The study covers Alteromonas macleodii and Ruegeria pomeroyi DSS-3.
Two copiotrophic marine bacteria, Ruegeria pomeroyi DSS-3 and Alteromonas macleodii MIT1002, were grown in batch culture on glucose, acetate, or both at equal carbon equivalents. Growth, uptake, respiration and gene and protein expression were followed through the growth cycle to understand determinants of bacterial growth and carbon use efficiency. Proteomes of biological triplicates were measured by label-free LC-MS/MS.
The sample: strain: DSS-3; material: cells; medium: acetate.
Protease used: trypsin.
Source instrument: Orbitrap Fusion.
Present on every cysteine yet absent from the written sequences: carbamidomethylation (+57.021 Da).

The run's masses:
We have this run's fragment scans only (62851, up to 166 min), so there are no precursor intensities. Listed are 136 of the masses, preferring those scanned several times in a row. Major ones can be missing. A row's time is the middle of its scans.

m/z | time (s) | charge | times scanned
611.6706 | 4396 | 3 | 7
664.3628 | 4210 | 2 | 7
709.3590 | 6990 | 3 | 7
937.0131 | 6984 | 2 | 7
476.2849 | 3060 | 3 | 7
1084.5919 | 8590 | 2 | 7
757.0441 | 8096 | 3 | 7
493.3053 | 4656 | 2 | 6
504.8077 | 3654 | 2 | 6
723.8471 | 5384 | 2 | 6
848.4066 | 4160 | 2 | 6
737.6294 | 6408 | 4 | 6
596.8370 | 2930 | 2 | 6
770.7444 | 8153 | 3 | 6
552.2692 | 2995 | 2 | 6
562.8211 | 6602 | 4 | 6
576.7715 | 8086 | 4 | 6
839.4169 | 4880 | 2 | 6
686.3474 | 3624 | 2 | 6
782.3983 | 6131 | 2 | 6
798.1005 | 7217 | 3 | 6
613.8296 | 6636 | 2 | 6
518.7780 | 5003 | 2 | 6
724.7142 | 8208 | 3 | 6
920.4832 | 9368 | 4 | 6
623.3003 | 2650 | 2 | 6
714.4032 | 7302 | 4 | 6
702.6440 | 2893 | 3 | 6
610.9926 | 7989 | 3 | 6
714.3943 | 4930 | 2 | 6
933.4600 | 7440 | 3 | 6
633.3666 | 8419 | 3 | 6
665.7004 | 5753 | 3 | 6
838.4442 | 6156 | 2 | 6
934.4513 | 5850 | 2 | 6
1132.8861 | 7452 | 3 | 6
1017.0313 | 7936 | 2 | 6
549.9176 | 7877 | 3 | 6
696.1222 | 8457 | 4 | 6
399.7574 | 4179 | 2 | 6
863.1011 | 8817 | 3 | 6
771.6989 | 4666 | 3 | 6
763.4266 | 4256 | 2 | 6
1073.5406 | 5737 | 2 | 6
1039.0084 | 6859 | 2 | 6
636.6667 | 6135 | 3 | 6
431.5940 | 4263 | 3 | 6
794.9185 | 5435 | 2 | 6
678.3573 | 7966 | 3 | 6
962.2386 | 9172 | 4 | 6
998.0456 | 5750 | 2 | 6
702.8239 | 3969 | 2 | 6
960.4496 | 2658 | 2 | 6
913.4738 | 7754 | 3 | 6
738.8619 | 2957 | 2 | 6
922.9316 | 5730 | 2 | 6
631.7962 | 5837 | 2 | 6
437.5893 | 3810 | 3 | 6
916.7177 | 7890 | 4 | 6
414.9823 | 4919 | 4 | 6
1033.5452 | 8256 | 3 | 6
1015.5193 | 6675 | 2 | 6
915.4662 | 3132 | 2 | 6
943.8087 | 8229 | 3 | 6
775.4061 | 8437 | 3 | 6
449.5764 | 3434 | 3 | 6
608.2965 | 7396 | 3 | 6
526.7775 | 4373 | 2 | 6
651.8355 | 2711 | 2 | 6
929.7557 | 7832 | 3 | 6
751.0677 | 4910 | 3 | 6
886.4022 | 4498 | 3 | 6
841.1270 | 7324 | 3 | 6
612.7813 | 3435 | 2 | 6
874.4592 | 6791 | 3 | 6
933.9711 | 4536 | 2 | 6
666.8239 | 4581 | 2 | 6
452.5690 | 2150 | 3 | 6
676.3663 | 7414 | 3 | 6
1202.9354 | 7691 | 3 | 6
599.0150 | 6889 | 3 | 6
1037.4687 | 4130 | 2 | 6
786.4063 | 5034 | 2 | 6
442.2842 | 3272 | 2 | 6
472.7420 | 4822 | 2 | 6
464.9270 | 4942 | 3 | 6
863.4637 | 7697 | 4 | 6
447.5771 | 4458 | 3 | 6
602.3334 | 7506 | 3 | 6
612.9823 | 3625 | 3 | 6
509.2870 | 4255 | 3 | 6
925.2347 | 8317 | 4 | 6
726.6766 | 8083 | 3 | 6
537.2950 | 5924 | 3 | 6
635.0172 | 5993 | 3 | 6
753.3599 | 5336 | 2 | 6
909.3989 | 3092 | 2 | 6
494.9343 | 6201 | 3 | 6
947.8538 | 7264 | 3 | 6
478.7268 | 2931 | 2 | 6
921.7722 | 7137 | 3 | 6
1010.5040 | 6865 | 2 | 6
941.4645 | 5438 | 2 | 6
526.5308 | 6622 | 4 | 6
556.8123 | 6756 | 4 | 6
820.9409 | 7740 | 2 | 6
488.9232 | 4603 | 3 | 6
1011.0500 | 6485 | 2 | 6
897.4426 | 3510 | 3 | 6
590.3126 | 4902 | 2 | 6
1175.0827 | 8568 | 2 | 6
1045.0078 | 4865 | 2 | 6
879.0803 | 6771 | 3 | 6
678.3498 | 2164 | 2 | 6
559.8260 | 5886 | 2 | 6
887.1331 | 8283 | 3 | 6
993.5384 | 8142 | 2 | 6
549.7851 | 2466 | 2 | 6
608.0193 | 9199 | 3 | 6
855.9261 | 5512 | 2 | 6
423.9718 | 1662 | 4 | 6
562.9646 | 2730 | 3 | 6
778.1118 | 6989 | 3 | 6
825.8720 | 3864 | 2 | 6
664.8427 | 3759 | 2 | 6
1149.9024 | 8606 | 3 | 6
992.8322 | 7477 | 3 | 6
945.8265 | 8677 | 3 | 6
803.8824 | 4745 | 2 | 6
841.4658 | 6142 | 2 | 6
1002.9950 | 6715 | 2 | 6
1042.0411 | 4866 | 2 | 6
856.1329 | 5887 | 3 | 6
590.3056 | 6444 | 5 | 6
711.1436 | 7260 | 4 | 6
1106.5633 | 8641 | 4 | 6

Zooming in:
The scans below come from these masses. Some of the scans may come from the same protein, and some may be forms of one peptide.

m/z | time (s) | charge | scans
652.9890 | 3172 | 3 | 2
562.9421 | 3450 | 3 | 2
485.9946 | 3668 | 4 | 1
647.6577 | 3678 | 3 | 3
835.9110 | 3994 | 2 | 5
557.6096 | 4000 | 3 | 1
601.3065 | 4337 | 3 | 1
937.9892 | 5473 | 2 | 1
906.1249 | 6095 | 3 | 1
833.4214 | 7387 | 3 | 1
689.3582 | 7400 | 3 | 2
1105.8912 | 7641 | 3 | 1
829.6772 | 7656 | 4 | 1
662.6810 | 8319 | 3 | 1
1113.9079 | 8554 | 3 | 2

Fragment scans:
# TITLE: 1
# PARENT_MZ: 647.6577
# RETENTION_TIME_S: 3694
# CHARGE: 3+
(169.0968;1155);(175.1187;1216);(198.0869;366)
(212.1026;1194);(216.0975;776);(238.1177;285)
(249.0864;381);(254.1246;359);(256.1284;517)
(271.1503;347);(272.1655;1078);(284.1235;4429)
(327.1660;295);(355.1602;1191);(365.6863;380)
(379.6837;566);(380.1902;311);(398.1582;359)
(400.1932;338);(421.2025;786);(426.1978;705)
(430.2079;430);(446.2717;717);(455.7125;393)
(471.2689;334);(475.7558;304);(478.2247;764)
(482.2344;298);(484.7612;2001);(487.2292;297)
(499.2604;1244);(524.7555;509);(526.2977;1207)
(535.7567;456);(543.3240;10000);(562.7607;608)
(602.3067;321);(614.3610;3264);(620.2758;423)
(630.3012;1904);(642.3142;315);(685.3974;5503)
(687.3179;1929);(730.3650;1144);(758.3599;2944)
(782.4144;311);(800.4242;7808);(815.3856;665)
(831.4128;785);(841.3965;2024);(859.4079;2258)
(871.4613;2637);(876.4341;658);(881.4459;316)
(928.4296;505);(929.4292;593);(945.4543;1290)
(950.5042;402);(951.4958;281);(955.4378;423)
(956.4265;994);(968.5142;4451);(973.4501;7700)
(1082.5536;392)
Call: NREVMGATNPADAAPGTIR (confidence 99%)
Explained peaks:
- 169.0968: int. PA
- 175.1187: y1
- 198.0869: int. TN-H2O
- 212.1026: int. NP
- 216.0975: int. TN
- 238.1177: int. PGT-H2O
- 254.1246: b2-NH3
- 256.1284: int. PGT
- 271.1503: b2
- 272.1655: y5++
- 284.1235: int. PAD
- 327.1660: int. APGT
- 355.1602: int. PADA
- 379.6837: b7++
- 400.1932: b3
- 421.2025: b8-H2O++
- 426.1978: int. PADAA
- 430.2079: b8++
- 446.2717: y4
- 471.2689: a4
- 475.7558: y10-H2O++
- 478.2247: b9-H2O++
- 482.2344: b4-NH3
- 484.7612: y10++
- 487.2292: b9++
- 499.2604: b4
- 526.2977: y5-NH3
- 535.7567: b10++
- 543.3240: y5
- 562.7607: b11-NH3++
- 602.3067: a5
- 614.3610: y6
- 620.2758: b12-NH3++
- 630.3012: b5
- 685.3974: y7
- 687.3179: b6
- 730.3650: a7
- 758.3599: b7
- 782.4144: y8-H2O
- 800.4242: y8
- 831.4128: a8
- 841.3965: b8-H2O
- 859.4079: b8
- 871.4613: y9
- 945.4543: a9
- 950.5042: y10-H2O
- 951.4958: y10-NH3
- 955.4378: b9-H2O
- 956.4265: b9-NH3
- 968.5142: y10
- 973.4501: b9
- 1082.5536: y11

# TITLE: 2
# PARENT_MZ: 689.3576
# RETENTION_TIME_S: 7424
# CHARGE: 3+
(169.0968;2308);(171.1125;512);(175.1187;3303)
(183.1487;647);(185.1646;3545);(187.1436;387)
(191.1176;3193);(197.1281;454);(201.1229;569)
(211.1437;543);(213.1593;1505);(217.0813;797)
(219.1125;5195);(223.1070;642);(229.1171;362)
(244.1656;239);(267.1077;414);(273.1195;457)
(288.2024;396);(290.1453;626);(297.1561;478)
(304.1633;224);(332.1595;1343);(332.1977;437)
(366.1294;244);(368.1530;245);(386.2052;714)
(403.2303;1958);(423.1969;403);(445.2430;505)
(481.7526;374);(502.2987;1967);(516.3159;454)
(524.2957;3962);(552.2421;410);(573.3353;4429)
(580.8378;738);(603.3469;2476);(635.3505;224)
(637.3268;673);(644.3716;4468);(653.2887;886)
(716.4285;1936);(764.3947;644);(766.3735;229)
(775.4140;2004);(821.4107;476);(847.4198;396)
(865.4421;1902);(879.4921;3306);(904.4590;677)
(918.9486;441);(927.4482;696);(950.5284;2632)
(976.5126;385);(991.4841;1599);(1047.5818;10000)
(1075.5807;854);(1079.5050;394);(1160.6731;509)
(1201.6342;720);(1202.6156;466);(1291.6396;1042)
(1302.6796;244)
Call: VLGEVHETPLSEMAAVLDR (confidence 99%)
Explained peaks:
- 171.1125: int. LG
- 175.1187: y1
- 183.1487: int. PL-CO
- 185.1646: a2
- 201.1229: int. LS
- 211.1437: int. PL
- 213.1593: b2
- 217.0813: int. SE
- 229.1171: int. EV
- 267.1077: int. HE
- 273.1195: y2-NH3
- 290.1453: y2
- 386.2052: y3-NH3
- 403.2303: y3
- 423.1969: int. GEVH
- 481.7526: b9++
- 502.2987: y4
- 573.3353: y5
- 635.3505: b6
- 637.3268: b12-H2O++
- 644.3716: y6
- 764.3947: b7
- 775.4140: y7
- 847.4198: b8-H2O
- 865.4421: b8
- 904.4590: y8
- 918.9486: y17-NH3++
- 927.4482: y17++
- 991.4841: y9
- 1075.5807: b10
- 1201.6342: y11
- 1291.6396: b12
- 1302.6796: y12
Probable co-eluting peptide: AFLPAYLSLVER (2+), giving b2 219.1125, y2 304.1633, b3 332.1977, y4 516.3159, y5 603.3469, y6 716.4285, y7 879.4921, y8 950.5284, y9 1047.5818, y10 1160.6731

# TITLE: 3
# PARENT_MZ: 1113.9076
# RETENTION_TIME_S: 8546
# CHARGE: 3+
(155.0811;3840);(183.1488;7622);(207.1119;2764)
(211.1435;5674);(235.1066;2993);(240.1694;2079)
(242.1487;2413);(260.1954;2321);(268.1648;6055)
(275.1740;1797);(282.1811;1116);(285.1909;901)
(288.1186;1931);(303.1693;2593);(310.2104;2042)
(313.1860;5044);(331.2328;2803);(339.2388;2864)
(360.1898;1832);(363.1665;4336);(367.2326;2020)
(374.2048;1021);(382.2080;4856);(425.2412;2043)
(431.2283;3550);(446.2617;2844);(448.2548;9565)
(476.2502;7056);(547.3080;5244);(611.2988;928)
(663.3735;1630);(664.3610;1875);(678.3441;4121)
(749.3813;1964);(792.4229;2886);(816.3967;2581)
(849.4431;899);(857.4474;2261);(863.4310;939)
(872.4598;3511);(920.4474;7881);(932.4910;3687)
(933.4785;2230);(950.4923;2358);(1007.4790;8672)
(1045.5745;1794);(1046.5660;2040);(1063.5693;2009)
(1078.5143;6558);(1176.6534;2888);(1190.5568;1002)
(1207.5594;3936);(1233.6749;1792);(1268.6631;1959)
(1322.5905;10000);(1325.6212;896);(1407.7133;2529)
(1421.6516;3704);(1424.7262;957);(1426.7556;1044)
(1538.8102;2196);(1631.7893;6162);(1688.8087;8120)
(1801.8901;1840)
Call: AYAGLPIGNPLAEGTLIGPLVDEASGNAMTDALK (confidence 99%)
Explained peaks:
- 155.0811: int. GP
- 183.1488: int. LP-CO
- 207.1119: a2
- 211.1435: int. LP
- 235.1066: b2
- 242.1487: int. AGL
- 260.1954: y2
- 268.1648: int. GLP
- 282.1811: int. PLA
- 288.1186: int. EGT
- 310.2104: int. PLV
- 331.2328: y3
- 363.1665: b4
- 367.2326: int. GPLV
- 382.2080: int. PIGN
- 425.2412: int. PLVD
- 446.2617: y4
- 448.2548: a5
- 476.2502: b5
- 547.3080: y5
- 678.3441: y6
- 749.3813: y7
- 816.3967: y16++
- 857.4474: b9
- 863.4310: y8
- 920.4474: y9
- 1007.4790: y10
- 1078.5143: y11
- 1207.5594: y12
- 1322.5905: y13
- 1407.7133: b15-H2O
- 1421.6516: y14
- 1538.8102: b16
- 1631.7893: y16
- 1688.8087: y17
- 1801.8901: y18

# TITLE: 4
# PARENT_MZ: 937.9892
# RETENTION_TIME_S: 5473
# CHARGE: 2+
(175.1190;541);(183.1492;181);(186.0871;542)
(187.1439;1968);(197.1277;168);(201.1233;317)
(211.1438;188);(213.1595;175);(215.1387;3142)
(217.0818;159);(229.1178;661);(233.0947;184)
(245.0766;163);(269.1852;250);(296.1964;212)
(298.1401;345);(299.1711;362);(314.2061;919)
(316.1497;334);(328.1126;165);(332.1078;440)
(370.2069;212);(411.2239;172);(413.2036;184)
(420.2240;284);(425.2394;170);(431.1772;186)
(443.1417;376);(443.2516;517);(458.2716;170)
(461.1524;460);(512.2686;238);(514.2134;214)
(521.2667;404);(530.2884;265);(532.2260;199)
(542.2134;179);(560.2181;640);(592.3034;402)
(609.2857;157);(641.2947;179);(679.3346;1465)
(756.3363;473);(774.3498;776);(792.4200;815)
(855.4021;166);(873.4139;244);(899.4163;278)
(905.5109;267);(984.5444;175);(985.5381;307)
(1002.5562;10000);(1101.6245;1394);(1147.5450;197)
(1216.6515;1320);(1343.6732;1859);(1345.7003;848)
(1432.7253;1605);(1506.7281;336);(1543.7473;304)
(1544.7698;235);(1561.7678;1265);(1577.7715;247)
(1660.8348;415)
Call: TLVESEDVPIISATGSTR (confidence 99%)
Explained peaks:
- 175.1190: y1
- 183.1492: int. PI-CO
- 187.1439: a2
- 197.1277: b2-H2O
- 201.1233: int. IS
- 211.1438: int. PI
- 213.1595: int. LV
- 215.1387: b2
- 217.0818: int. ES
- 229.1178: int. VE
- 245.0766: int. ED
- 296.1964: b3-H2O
- 298.1401: int. VES-H2O
- 314.2061: b3
- 316.1497: int. VES
- 332.1078: int. SED
- 420.2240: y4
- 425.2394: b4-H2O
- 431.1772: int. SEDV
- 443.2516: b4
- 461.1524: int. ESED
- 512.2686: b5-H2O
- 521.2667: y5
- 592.3034: y6
- 679.3346: y7
- 756.3363: b7-H2O
- 774.3498: b7
- 792.4200: y8
- 855.4021: b8-H2O
- 873.4139: b8
- 905.5109: y9
- 984.5444: y10-H2O
- 985.5381: y10-NH3
- 1002.5562: y10
- 1101.6245: y11
- 1216.6515: y12
- 1345.7003: y13
- 1432.7253: y14
- 1543.7473: y15-H2O
- 1561.7678: y15
- 1660.8348: y16

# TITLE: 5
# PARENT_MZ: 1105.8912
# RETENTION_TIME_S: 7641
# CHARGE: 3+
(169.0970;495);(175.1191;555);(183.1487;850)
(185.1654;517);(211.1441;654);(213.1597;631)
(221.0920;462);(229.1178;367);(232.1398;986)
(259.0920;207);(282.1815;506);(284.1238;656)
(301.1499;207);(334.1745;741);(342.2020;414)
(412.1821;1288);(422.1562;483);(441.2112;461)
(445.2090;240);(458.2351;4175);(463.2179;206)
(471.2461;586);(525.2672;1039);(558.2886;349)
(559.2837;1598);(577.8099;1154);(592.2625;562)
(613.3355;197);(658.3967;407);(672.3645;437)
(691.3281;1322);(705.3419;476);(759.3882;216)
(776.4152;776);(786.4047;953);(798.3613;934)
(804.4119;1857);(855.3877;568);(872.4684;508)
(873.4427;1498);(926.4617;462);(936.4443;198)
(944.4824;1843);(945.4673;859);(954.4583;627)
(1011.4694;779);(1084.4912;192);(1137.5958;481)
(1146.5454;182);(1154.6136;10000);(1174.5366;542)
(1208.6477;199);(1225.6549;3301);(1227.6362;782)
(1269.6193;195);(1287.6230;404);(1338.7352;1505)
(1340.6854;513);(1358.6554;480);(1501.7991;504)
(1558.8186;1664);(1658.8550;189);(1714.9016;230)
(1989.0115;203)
Call: LVEEYGIPADQISADGVGYLAPIASNLTPEGR (confidence 99%)
Explained peaks:
- 169.0970: int. PA
- 175.1191: y1
- 183.1487: int. IP-CO
- 185.1654: a2
- 211.1441: int. IP
- 213.1597: b2
- 221.0920: int. YG
- 229.1178: int. VE
- 232.1398: y2
- 259.0920: int. EE
- 282.1815: int. IPA
- 284.1238: int. PAD
- 334.1745: int. YGI
- 342.2020: b3
- 412.1821: int. PADQ
- 422.1562: int. EEY
- 441.2112: y4-NH3
- 458.2351: y4
- 463.2179: int. EYGI
- 471.2461: b4
- 525.2672: int. PADQI
- 559.2837: y5
- 577.8099: y11++
- 613.3355: y12++
- 672.3645: y6
- 691.3281: b6
- 776.4152: a7
- 786.4047: y7
- 804.4119: b7
- 873.4427: y8
- 926.4617: y9-H2O
- 944.4824: y9
- 1137.5958: y11-NH3
- 1154.6136: y11
- 1225.6549: y12
- 1338.7352: y13
- 1501.7991: y14
- 1558.8186: y15
- 1714.9016: y17

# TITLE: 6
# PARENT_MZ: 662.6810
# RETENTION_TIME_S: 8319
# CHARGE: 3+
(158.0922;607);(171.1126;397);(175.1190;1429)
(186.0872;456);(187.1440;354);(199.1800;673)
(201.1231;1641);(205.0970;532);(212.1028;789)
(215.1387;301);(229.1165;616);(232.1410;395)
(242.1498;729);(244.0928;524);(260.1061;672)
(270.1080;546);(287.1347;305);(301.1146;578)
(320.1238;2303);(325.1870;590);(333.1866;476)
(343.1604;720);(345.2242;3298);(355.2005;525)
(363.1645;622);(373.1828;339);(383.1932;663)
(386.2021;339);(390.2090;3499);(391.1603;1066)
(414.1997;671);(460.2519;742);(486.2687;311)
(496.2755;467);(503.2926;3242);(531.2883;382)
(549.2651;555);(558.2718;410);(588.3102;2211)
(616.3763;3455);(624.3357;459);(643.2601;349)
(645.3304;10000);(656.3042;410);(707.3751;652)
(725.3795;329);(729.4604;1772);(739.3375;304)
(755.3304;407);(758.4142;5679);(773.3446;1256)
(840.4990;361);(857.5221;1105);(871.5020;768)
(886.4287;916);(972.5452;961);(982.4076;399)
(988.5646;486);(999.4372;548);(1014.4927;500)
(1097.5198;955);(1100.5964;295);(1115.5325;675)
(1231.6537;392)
Call: FGDAPDGLLQTLIGGADLGR (confidence 99%)
Explained peaks:
- 158.0922: y1-NH3
- 171.1126: int. GL
- 175.1190: y1
- 186.0872: int. GGA
- 187.1440: int. TL-CO
- 201.1231: int. DL-CO
- 205.0970: b2
- 215.1387: int. TL
- 229.1165: int. DL
- 232.1410: y2
- 242.1498: int. LQ
- 244.0928: int. GDA
- 270.1080: int. PDG
- 301.1146: int. GGAD
- 320.1238: b3
- 345.2242: y3
- 363.1645: a4
- 383.1932: int. PDGL
- 391.1603: b4
- 460.2519: y4
- 496.2755: int. PDGLL
- 531.2883: y5
- 588.3102: y6
- 624.3357: int. PDGLLQ
- 645.3304: y7
- 755.3304: b8-H2O
- 758.4142: y8
- 773.3446: b8
- 871.5020: y9
- 886.4287: b9
- 972.5452: y10
- 1014.4927: b10
- 1097.5198: b11-H2O
- 1100.5964: y11
- 1115.5325: b11

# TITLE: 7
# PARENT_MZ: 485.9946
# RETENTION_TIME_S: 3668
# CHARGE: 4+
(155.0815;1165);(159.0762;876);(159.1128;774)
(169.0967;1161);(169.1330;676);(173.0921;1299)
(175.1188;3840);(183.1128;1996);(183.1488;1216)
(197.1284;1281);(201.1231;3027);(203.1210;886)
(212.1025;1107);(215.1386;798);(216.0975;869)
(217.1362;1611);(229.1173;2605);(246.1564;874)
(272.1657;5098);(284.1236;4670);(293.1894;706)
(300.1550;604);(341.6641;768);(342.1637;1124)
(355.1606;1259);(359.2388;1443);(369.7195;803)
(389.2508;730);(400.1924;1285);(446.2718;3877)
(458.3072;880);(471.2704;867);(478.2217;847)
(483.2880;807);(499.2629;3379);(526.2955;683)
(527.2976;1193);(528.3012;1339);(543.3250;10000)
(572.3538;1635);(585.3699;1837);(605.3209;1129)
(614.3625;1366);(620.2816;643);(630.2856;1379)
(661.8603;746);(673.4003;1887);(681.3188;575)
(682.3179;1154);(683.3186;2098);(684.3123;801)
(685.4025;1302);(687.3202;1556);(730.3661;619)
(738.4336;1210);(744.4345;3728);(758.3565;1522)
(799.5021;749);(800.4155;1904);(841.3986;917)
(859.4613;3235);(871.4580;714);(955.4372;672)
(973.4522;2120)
Same neutral mass as scan 1, at another charge and at about the same time. Recurring here: that scan's b9, y1, y4, y5, y5++, y6, y7 and y9.
Call: NREVMGATNPADAAPGTIR (confidence 99%)
Explained peaks:
- 155.0815: int. PG
- 159.0762: int. GT
- 169.0967: int. PA
- 173.0921: int. AT
- 175.1188: y1
- 197.1284: int. TI-H2O
- 201.1231: int. EV-CO
- 212.1025: int. NP
- 215.1386: int. TI
- 216.0975: int. TN
- 229.1173: int. EV
- 272.1657: y5++
- 284.1236: int. PAD
- 355.1606: int. PADA
- 389.2508: y3
- 400.1924: b3
- 446.2718: y4
- 471.2704: a4
- 478.2217: b9-H2O++
- 499.2629: b4
- 526.2955: y5-NH3
- 543.3250: y5
- 614.3625: y6
- 620.2816: b12-NH3++
- 685.4025: y7
- 687.3202: b6
- 730.3661: a7
- 758.3565: b7
- 841.3986: b8-H2O
- 871.4580: y9
- 955.4372: b9-H2O
- 973.4522: b9

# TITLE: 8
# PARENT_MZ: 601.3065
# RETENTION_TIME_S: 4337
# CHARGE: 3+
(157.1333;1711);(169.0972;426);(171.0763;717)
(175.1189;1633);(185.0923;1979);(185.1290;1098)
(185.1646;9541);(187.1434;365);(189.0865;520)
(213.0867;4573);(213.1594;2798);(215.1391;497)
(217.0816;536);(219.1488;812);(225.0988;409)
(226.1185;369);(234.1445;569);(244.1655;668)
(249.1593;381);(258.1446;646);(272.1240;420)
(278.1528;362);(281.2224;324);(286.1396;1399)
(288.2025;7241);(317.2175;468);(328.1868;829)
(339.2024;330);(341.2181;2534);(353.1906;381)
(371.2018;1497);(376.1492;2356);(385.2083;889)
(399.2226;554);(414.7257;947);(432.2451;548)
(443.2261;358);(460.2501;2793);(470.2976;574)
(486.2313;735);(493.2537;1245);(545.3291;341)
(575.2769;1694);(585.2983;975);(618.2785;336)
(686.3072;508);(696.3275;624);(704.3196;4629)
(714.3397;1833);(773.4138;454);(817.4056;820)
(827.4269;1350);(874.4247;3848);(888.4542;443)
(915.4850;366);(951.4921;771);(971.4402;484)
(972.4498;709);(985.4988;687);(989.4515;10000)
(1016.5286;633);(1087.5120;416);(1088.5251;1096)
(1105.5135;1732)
Call: no confident match
Some peaks fit a peptide that may have been co-isolated: LVDGIEDGDLR (2+), giving y1 175.1189, b2 213.1594, y2 288.2025, b3 328.1868, b4 385.2083, y4 460.2501, y5 575.2769, y6 704.3196, y7 817.4056, y8 874.4247, y9 989.4515, y10 1088.5251

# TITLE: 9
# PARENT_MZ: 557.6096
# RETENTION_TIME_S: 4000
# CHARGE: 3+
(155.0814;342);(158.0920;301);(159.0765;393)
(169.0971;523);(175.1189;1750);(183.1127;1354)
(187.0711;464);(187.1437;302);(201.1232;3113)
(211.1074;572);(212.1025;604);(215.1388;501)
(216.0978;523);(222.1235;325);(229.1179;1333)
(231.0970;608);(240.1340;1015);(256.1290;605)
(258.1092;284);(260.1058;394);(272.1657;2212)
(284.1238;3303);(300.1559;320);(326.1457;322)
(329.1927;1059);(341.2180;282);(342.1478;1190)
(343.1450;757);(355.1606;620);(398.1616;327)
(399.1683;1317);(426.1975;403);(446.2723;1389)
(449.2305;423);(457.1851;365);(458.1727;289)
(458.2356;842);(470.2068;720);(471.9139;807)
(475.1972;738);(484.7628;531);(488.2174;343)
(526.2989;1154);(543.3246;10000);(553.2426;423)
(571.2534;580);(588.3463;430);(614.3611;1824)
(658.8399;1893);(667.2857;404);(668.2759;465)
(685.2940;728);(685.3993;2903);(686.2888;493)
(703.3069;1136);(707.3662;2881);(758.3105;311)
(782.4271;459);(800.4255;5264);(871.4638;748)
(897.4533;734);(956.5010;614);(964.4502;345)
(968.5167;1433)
Against scan 7, this peptide measures about 270.14 Da lighter. The peaks in common include that scan's y1, y4, y5, y5++, y6, y7 and y9. Shifted by that mass: that scan's b4 to 229.1179 (b2 here), b7 to 488.2174 (b5 here), b9 to 703.3069 (b7 here).
Call: EVMGATNPADAAPGTIR (confidence 99%)
Explained peaks:
- 155.0814: int. PG
- 158.0920: y1-NH3
- 159.0765: int. GT
- 169.0971: int. PA
- 175.1189: y1
- 187.0711: int. AD
- 187.1437: int. TI-CO
- 201.1232: a2
- 211.1074: b2-H2O
- 212.1025: int. NP
- 215.1388: int. TI
- 216.0978: int. TN
- 229.1179: b2
- 240.1340: int. AAP
- 256.1290: int. PGT
- 258.1092: int. ADA
- 260.1058: int. MGA
- 272.1657: y5++
- 284.1238: int. PAD
- 342.1478: b3-H2O
- 355.1606: int. PADA
- 399.1683: b4-H2O
- 426.1975: int. PADAA
- 446.2723: y4
- 470.2068: b5-H2O
- 484.7628: y10++
- 488.2174: b5
- 526.2989: y5-NH3
- 543.3246: y5
- 571.2534: b6-H2O
- 614.3611: y6
- 685.2940: b7-H2O
- 685.3993: y7
- 703.3069: b7
- 800.4255: y8
- 871.4638: y9
- 968.5167: y10

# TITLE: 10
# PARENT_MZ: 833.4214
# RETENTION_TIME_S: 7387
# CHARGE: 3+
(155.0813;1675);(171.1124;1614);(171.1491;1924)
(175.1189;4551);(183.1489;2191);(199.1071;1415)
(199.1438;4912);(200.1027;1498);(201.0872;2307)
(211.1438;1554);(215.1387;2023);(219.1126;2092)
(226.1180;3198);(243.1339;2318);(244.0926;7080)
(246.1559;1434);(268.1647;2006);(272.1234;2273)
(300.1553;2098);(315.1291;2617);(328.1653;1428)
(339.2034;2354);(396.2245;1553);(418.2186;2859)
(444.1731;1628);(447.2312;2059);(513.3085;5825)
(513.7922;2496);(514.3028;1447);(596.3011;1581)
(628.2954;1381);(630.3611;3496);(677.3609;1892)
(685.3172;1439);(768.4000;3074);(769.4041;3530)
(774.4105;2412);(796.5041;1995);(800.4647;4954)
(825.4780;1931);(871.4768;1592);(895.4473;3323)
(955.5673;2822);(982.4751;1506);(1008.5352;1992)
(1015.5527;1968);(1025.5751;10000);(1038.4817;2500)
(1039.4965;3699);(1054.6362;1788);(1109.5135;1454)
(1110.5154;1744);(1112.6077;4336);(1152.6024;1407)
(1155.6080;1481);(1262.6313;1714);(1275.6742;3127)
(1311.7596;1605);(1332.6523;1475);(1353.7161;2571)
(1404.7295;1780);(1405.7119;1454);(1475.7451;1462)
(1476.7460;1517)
Call: DQAEALGPLQAEYSPQGLAEAIAR (confidence 99%)
Explained peaks:
- 175.1189: y1
- 244.0926: b2
- 246.1559: y2
- 268.1647: int. LGP
- 272.1234: int. AEA
- 315.1291: b3
- 339.2034: int. PLQ
- 396.2245: int. GPLQ
- 444.1731: b4
- 596.3011: int. PQGLAE
- 628.2954: b6
- 630.3611: y6
- 685.3172: b7
- 800.4647: y8
- 895.4473: b9
- 1008.5352: y10-NH3
- 1025.5751: y10
- 1112.6077: y11
- 1275.6742: y12
- 1404.7295: y13
- 1475.7451: y14
- 1476.7460: y14 M+1
Probable co-eluting peptide: FAIADMGAIVLDGSGAR (2+), giving b2 219.1126, y5 447.2312, y8 774.4105, y11 1015.5527, y14 1332.6523

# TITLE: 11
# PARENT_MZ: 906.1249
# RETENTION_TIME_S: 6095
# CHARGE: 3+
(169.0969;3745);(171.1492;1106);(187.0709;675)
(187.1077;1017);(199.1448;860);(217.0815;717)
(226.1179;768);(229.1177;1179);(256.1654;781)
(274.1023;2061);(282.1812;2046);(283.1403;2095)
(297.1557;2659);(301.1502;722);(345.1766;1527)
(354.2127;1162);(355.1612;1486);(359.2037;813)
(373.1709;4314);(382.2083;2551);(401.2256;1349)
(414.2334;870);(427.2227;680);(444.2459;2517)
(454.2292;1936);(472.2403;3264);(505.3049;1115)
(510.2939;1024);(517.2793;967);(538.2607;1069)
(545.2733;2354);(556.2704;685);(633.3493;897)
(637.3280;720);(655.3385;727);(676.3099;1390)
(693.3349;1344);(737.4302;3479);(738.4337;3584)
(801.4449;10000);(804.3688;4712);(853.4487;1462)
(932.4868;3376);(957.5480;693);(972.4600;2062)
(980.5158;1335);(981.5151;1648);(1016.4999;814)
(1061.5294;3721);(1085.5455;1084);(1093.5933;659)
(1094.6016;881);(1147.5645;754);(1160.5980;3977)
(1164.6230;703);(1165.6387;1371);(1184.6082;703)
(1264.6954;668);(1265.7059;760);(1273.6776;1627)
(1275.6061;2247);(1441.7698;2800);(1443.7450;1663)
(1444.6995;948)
Call: VSEGVPAGGVYMQPAIVEMPAQSATVK (confidence 98%)
Explained peaks:
- 169.0969: b2-H2O
- 187.0709: int. EG
- 187.1077: b2
- 217.0815: int. SE
- 226.1179: int. QP
- 229.1177: int. VE
- 274.1023: int. SEG
- 282.1812: int. PAI
- 283.1403: int. PAGG
- 297.1557: int. QPA
- 345.1766: a4
- 355.1612: b4-H2O
- 373.1709: b4
- 382.2083: int. PAGGV
- 401.2256: y8++
- 444.2459: a5
- 454.2292: b5-H2O
- 472.2403: b5
- 505.3049: y5
- 510.2939: int. PAIVE
- 545.2733: int. PAGGVY
- 556.2704: int. PAQSAT
- 633.3493: y6
- 801.4449: y8
- 853.4487: b10
- 932.4868: y9
- 1016.4999: b11
- 1061.5294: y10
- 1160.5980: y11
- 1273.6776: y12
- 1275.6061: b13
- 1441.7698: y14

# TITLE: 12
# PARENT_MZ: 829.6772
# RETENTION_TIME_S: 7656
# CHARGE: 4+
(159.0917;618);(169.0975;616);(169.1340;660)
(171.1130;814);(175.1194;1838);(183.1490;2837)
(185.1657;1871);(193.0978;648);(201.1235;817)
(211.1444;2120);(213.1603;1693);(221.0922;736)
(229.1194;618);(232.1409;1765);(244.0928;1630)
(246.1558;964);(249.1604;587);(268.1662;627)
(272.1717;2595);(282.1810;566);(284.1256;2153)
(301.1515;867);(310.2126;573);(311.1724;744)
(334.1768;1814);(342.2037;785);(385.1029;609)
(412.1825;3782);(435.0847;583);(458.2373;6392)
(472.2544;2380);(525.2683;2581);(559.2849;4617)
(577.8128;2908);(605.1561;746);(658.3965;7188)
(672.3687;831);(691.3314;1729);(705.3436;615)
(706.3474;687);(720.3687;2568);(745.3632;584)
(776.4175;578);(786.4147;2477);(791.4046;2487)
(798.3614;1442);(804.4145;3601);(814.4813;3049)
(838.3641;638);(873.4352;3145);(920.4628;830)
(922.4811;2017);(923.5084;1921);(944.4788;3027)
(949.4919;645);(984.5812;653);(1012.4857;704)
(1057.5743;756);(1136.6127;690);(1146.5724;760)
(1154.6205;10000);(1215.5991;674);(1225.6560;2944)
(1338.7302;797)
Same neutral mass as scan 5, at another charge and at about the same time. Recurring here: that scan's y5, y6, y7, y9, y11, y11++, y12 and y13.
Call: LVEEYGIPADQISADGVGYLAPIASNLTPEGR (confidence 99%)
Explained peaks:
- 169.0975: int. PA
- 171.1130: int. GI
- 175.1194: y1
- 183.1490: int. IP-CO
- 185.1657: a2
- 193.0978: int. YG-CO
- 201.1235: int. IS
- 211.1444: int. IP
- 213.1603: b2
- 221.0922: int. YG
- 229.1194: int. VE
- 232.1409: y2
- 244.0928: int. DQ
- 268.1662: int. GIP
- 282.1810: int. IPA
- 284.1256: int. PAD
- 334.1768: int. YGI
- 342.2037: b3
- 412.1825: int. PADQ
- 458.2373: y4
- 525.2683: int. PADQI
- 559.2849: y5
- 577.8128: y11++
- 672.3687: y6
- 691.3314: b6
- 776.4175: a7
- 786.4147: y7
- 804.4145: b7
- 944.4788: y9
- 1057.5743: y10
- 1136.6127: y11-H2O
- 1154.6205: y11
- 1215.5991: b11
- 1225.6560: y12
- 1338.7302: y13

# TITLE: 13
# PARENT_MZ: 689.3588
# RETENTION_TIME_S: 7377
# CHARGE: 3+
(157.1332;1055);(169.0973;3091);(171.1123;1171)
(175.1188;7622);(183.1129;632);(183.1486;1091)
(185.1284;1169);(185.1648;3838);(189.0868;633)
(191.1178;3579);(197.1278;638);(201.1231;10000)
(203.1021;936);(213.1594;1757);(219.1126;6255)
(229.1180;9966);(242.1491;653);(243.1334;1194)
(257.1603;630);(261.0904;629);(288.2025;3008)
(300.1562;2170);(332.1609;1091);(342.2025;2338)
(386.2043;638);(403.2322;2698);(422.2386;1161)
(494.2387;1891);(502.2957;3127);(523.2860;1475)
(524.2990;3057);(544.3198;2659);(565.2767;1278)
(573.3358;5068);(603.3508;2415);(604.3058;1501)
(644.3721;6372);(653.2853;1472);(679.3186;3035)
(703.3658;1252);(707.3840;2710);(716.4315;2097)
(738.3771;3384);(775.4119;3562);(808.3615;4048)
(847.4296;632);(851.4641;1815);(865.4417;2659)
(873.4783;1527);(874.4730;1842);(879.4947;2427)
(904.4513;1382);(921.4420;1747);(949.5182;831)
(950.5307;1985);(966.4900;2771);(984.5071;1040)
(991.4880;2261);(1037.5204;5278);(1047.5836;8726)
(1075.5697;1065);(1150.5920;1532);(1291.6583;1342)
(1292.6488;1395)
Same precursor as scan 2. The peaks in common include scan 2's y1, y3, y4, y5, y6, y7, y8 and y9.
Call: VLGEVHETPLSEMAAVLDR (confidence 99%)
Explained peaks:
- 175.1188: y1
- 185.1648: a2
- 213.1594: b2
- 242.1491: int. AAV
- 300.1562: int. LGE
- 386.2043: y3-NH3
- 403.2322: y3
- 502.2957: y4
- 573.3358: y5
- 644.3721: y6
- 775.4119: y7
- 847.4296: b8-H2O
- 865.4417: b8
- 904.4513: y8
- 991.4880: y9
- 1075.5697: b10
- 1291.6583: b12
Probable co-eluting peptide: AFLPAYLSLVER (2+), giving b2 219.1126, y6 716.4315, y7 879.4947, y8 950.5307, y9 1047.5836

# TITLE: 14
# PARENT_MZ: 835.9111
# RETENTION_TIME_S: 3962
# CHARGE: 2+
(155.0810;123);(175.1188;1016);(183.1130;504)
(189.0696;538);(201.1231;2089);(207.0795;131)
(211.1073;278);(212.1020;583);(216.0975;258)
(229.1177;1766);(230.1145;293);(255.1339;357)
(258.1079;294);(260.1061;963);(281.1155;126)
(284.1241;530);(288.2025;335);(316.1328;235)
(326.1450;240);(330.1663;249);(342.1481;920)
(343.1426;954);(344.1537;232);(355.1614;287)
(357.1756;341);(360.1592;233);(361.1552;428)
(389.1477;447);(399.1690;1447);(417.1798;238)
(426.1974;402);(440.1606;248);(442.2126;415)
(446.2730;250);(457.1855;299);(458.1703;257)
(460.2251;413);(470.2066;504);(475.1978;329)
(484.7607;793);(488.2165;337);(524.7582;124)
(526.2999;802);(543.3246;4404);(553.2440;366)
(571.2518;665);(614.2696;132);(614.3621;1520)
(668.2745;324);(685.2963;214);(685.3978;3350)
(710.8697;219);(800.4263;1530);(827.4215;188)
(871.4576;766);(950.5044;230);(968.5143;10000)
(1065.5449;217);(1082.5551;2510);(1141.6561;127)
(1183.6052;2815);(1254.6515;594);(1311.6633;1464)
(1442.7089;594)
The same neutral mass as scan 9, at another charge. The peaks in common include that scan's y4, y5, y6, y7, y8, y9, y10 and y10++.
Call: EVMGATNPADAAPGTIR (confidence 99%)
Explained peaks:
- 155.0810: int. PG
- 175.1188: y1
- 189.0696: int. MG
- 201.1231: a2
- 211.1073: b2-H2O
- 212.1020: int. NP
- 216.0975: int. TN
- 229.1177: b2
- 230.1145: int. GAT
- 258.1079: int. ADA
- 260.1061: int. MGA
- 284.1241: int. PAD
- 288.2025: y2
- 342.1481: b3-H2O
- 344.1537: int. GATN
- 355.1614: int. PADA
- 360.1592: b3
- 361.1552: int. MGAT
- 399.1690: b4-H2O
- 417.1798: b4
- 426.1974: int. PADAA
- 446.2730: y4
- 460.2251: a5
- 470.2066: b5-H2O
- 484.7607: y10++
- 488.2165: b5
- 526.2999: y5-NH3
- 543.3246: y5
- 571.2518: b6-H2O
- 614.3621: y6
- 685.2963: b7-H2O
- 685.3978: y7
- 800.4263: y8
- 871.4576: y9
- 950.5044: y10-H2O
- 968.5143: y10
- 1082.5551: y11
- 1183.6052: y12
- 1254.6515: y13
- 1311.6633: y14
- 1442.7089: y15

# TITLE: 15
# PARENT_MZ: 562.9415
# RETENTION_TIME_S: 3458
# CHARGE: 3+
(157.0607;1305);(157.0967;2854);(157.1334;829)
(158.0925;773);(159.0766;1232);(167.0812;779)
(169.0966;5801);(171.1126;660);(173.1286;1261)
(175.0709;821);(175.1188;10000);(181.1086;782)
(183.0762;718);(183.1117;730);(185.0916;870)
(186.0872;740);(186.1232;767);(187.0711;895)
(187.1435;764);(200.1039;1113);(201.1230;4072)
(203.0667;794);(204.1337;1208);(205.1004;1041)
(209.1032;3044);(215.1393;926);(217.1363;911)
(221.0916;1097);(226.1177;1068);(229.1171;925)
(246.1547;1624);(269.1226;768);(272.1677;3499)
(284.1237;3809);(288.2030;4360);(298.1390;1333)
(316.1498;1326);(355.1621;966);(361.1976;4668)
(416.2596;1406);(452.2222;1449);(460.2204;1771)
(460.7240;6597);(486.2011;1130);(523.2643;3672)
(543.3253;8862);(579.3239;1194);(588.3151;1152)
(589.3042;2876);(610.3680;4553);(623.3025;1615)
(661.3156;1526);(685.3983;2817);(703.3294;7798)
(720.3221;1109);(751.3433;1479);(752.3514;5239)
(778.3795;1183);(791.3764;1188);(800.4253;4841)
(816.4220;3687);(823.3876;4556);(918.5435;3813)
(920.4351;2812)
Compared with scan 14, the neutral mass is about 16.00 Da heavier. The peaks in common include scan 14's b2, y1, y2, y5, y7 and y8.
Call: EVM(ox)GATNPADAAPGTIR (confidence 90%)
Explained peaks:
- 158.0925: y1-NH3
- 175.1188: y1
- 186.1232: y3-H2O++
- 201.1230: a2
- 226.1177: int. APG
- 229.1171: b2
- 272.1677: y5++
- 284.1237: int. PAD
- 288.2030: y2
- 355.1621: int. PADA
- 486.2011: b5-H2O
- 543.3253: y5
- 685.3983: y7
- 752.3514: b8-CH4SO
- 800.4253: y8

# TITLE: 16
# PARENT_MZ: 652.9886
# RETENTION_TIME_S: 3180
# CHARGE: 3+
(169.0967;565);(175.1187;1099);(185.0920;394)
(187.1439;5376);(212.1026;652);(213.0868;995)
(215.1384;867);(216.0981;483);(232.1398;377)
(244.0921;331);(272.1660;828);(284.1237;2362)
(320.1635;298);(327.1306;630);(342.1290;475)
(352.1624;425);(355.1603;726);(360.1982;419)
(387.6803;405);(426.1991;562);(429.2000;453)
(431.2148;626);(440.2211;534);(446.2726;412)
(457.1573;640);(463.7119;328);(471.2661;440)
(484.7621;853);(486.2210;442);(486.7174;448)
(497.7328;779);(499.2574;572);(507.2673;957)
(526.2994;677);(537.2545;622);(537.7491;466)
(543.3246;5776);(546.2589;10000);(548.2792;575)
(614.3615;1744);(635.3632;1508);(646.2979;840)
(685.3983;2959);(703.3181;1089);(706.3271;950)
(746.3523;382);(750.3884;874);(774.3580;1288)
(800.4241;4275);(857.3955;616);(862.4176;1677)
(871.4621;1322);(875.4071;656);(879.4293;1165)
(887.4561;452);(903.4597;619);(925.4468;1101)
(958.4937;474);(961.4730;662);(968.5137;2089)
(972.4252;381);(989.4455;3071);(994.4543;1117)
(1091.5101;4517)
Against scan 1, the neutral mass is about 15.99 Da heavier. Shared peaks include scan 1's y5, y5++, y6, y7, y8, y9, y10 and y10++. Shifted by that mass, divided by the ion's charge: that scan's b5 to 646.2979, b6 to 703.3181, b7 to 774.3580, b7++ to 387.6803, b8 to 875.4071.
Call: NREVM(ox)GATNPADAAPGTIR (confidence 99%)
Explained peaks:
- 169.0967: int. PA
- 175.1187: y1
- 212.1026: int. NP
- 216.0981: int. TN
- 272.1660: y5++
- 284.1237: int. PAD
- 352.1624: b6++
- 355.1603: int. PADA
- 387.6803: b7++
- 426.1991: int. PADAA
- 429.2000: b8-H2O++
- 446.2726: y4
- 471.2661: a4
- 484.7621: y10++
- 486.2210: b9-H2O++
- 486.7174: b9-NH3++
- 499.2574: b4
- 526.2994: y5-NH3
- 543.3246: y5
- 614.3615: y6
- 646.2979: b5
- 685.3983: y7
- 703.3181: b6
- 774.3580: b7
- 800.4241: y8
- 857.3955: b8-H2O
- 871.4621: y9
- 875.4071: b8
- 925.4468: b9-CH4SO
- 968.5137: y10
- 972.4252: b9-NH3
- 989.4455: b9
Probable co-eluting peptide: TIPDEDKFQGR (2+), giving b2 215.1384, y2 232.1398, y3 360.1982, y4 507.2673, y5 635.3632, y6 750.3884, y7 879.4293, y8 994.4543, y9 1091.5101

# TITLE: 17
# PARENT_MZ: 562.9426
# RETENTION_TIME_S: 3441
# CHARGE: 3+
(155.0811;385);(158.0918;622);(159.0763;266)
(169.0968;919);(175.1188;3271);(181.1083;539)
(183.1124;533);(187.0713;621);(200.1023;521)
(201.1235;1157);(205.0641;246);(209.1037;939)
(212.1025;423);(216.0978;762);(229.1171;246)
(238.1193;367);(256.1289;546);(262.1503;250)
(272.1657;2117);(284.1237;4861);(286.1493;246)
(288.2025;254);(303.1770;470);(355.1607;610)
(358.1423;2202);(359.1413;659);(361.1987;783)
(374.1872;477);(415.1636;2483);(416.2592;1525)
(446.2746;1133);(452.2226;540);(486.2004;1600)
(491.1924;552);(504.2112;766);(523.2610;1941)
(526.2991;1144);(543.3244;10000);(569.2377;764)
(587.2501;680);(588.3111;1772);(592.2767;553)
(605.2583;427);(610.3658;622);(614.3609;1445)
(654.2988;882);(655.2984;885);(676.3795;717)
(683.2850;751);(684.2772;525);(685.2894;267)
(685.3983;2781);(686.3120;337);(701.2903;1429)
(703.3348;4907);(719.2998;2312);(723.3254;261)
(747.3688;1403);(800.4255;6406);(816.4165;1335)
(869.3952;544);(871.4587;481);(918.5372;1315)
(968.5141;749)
Same precursor as scan 15 and at about the same time. Shared peaks include that scan's b2, y1, y2, y5, y5++, y7 and y8.
Call: EVM(ox)GATNPADAAPGTIR (confidence 99%)
Explained peaks:
- 155.0811: int. PG
- 158.0918: y1-NH3
- 159.0763: int. GT
- 169.0968: int. PA
- 175.1188: y1
- 187.0713: int. AD
- 201.1235: a2
- 205.0641: int. M(ox)G
- 212.1025: int. NP
- 216.0978: int. TN
- 229.1171: b2
- 238.1193: int. PGT-H2O
- 256.1289: int. PGT
- 272.1657: y5++
- 284.1237: int. PAD
- 288.2025: y2
- 355.1607: int. PADA
- 358.1423: b3-H2O
- 415.1636: b4-H2O
- 446.2746: y4
- 486.2004: b5-H2O
- 504.2112: b5
- 526.2991: y5-NH3
- 543.3244: y5
- 587.2501: b6-H2O
- 605.2583: b6
- 614.3609: y6
- 685.3983: y7
- 701.2903: b7-H2O
- 719.2998: b7
- 800.4255: y8
- 871.4587: y9
- 968.5141: y10

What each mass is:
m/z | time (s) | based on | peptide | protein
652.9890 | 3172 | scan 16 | NREVM(ox)GATNPADAAPGTIR | ndk
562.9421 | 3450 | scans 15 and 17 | EVM(ox)GATNPADAAPGTIR | ndk
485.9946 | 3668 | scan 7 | NREVMGATNPADAAPGTIR | ndk
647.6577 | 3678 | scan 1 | NREVMGATNPADAAPGTIR | ndk
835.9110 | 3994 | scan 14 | EVMGATNPADAAPGTIR | ndk
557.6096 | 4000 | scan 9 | EVMGATNPADAAPGTIR | ndk
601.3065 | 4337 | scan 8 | no label | -
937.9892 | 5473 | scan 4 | TLVESEDVPIISATGSTR | aasadh
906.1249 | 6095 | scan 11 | VSEGVPAGGVYMQPAIVEMPAQSATVK | aasadh
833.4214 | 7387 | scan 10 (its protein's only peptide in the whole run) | DQAEALGPLQAEYSPQGLAEAIAR | Protease, putative (Q5LXH1) (rests on one peptide)
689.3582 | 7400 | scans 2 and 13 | VLGEVHETPLSEMAAVLDR | aasadh
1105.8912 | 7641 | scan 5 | LVEEYGIPADQISADGVGYLAPIASNLTPEGR | OmpA domain protein (Q5LM07)
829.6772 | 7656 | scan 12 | LVEEYGIPADQISADGVGYLAPIASNLTPEGR | OmpA domain protein (Q5LM07)
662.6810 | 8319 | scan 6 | FGDAPDGLLQTLIGGADLGR | aasadh
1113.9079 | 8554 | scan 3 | AYAGLPIGNPLAEGTLIGPLVDEASGNAMTDALK | aasadh

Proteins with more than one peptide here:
- Scans 1, 7, 9, 14, 15, 16 and 17: 2 peptides of Nucleoside diphosphate kinase (ndk, Q5LQP4). These scans cover residues 86-104 of its 140 residues.
- Scans 2, 3, 4, 6, 11 and 13: 5 peptides of aldehyde dehydrogenase (NAD(+)) (aasadh, Q5LX23). These scans cover residues 37-55, 202-239, 315-348 and 363-389 of its 504 residues.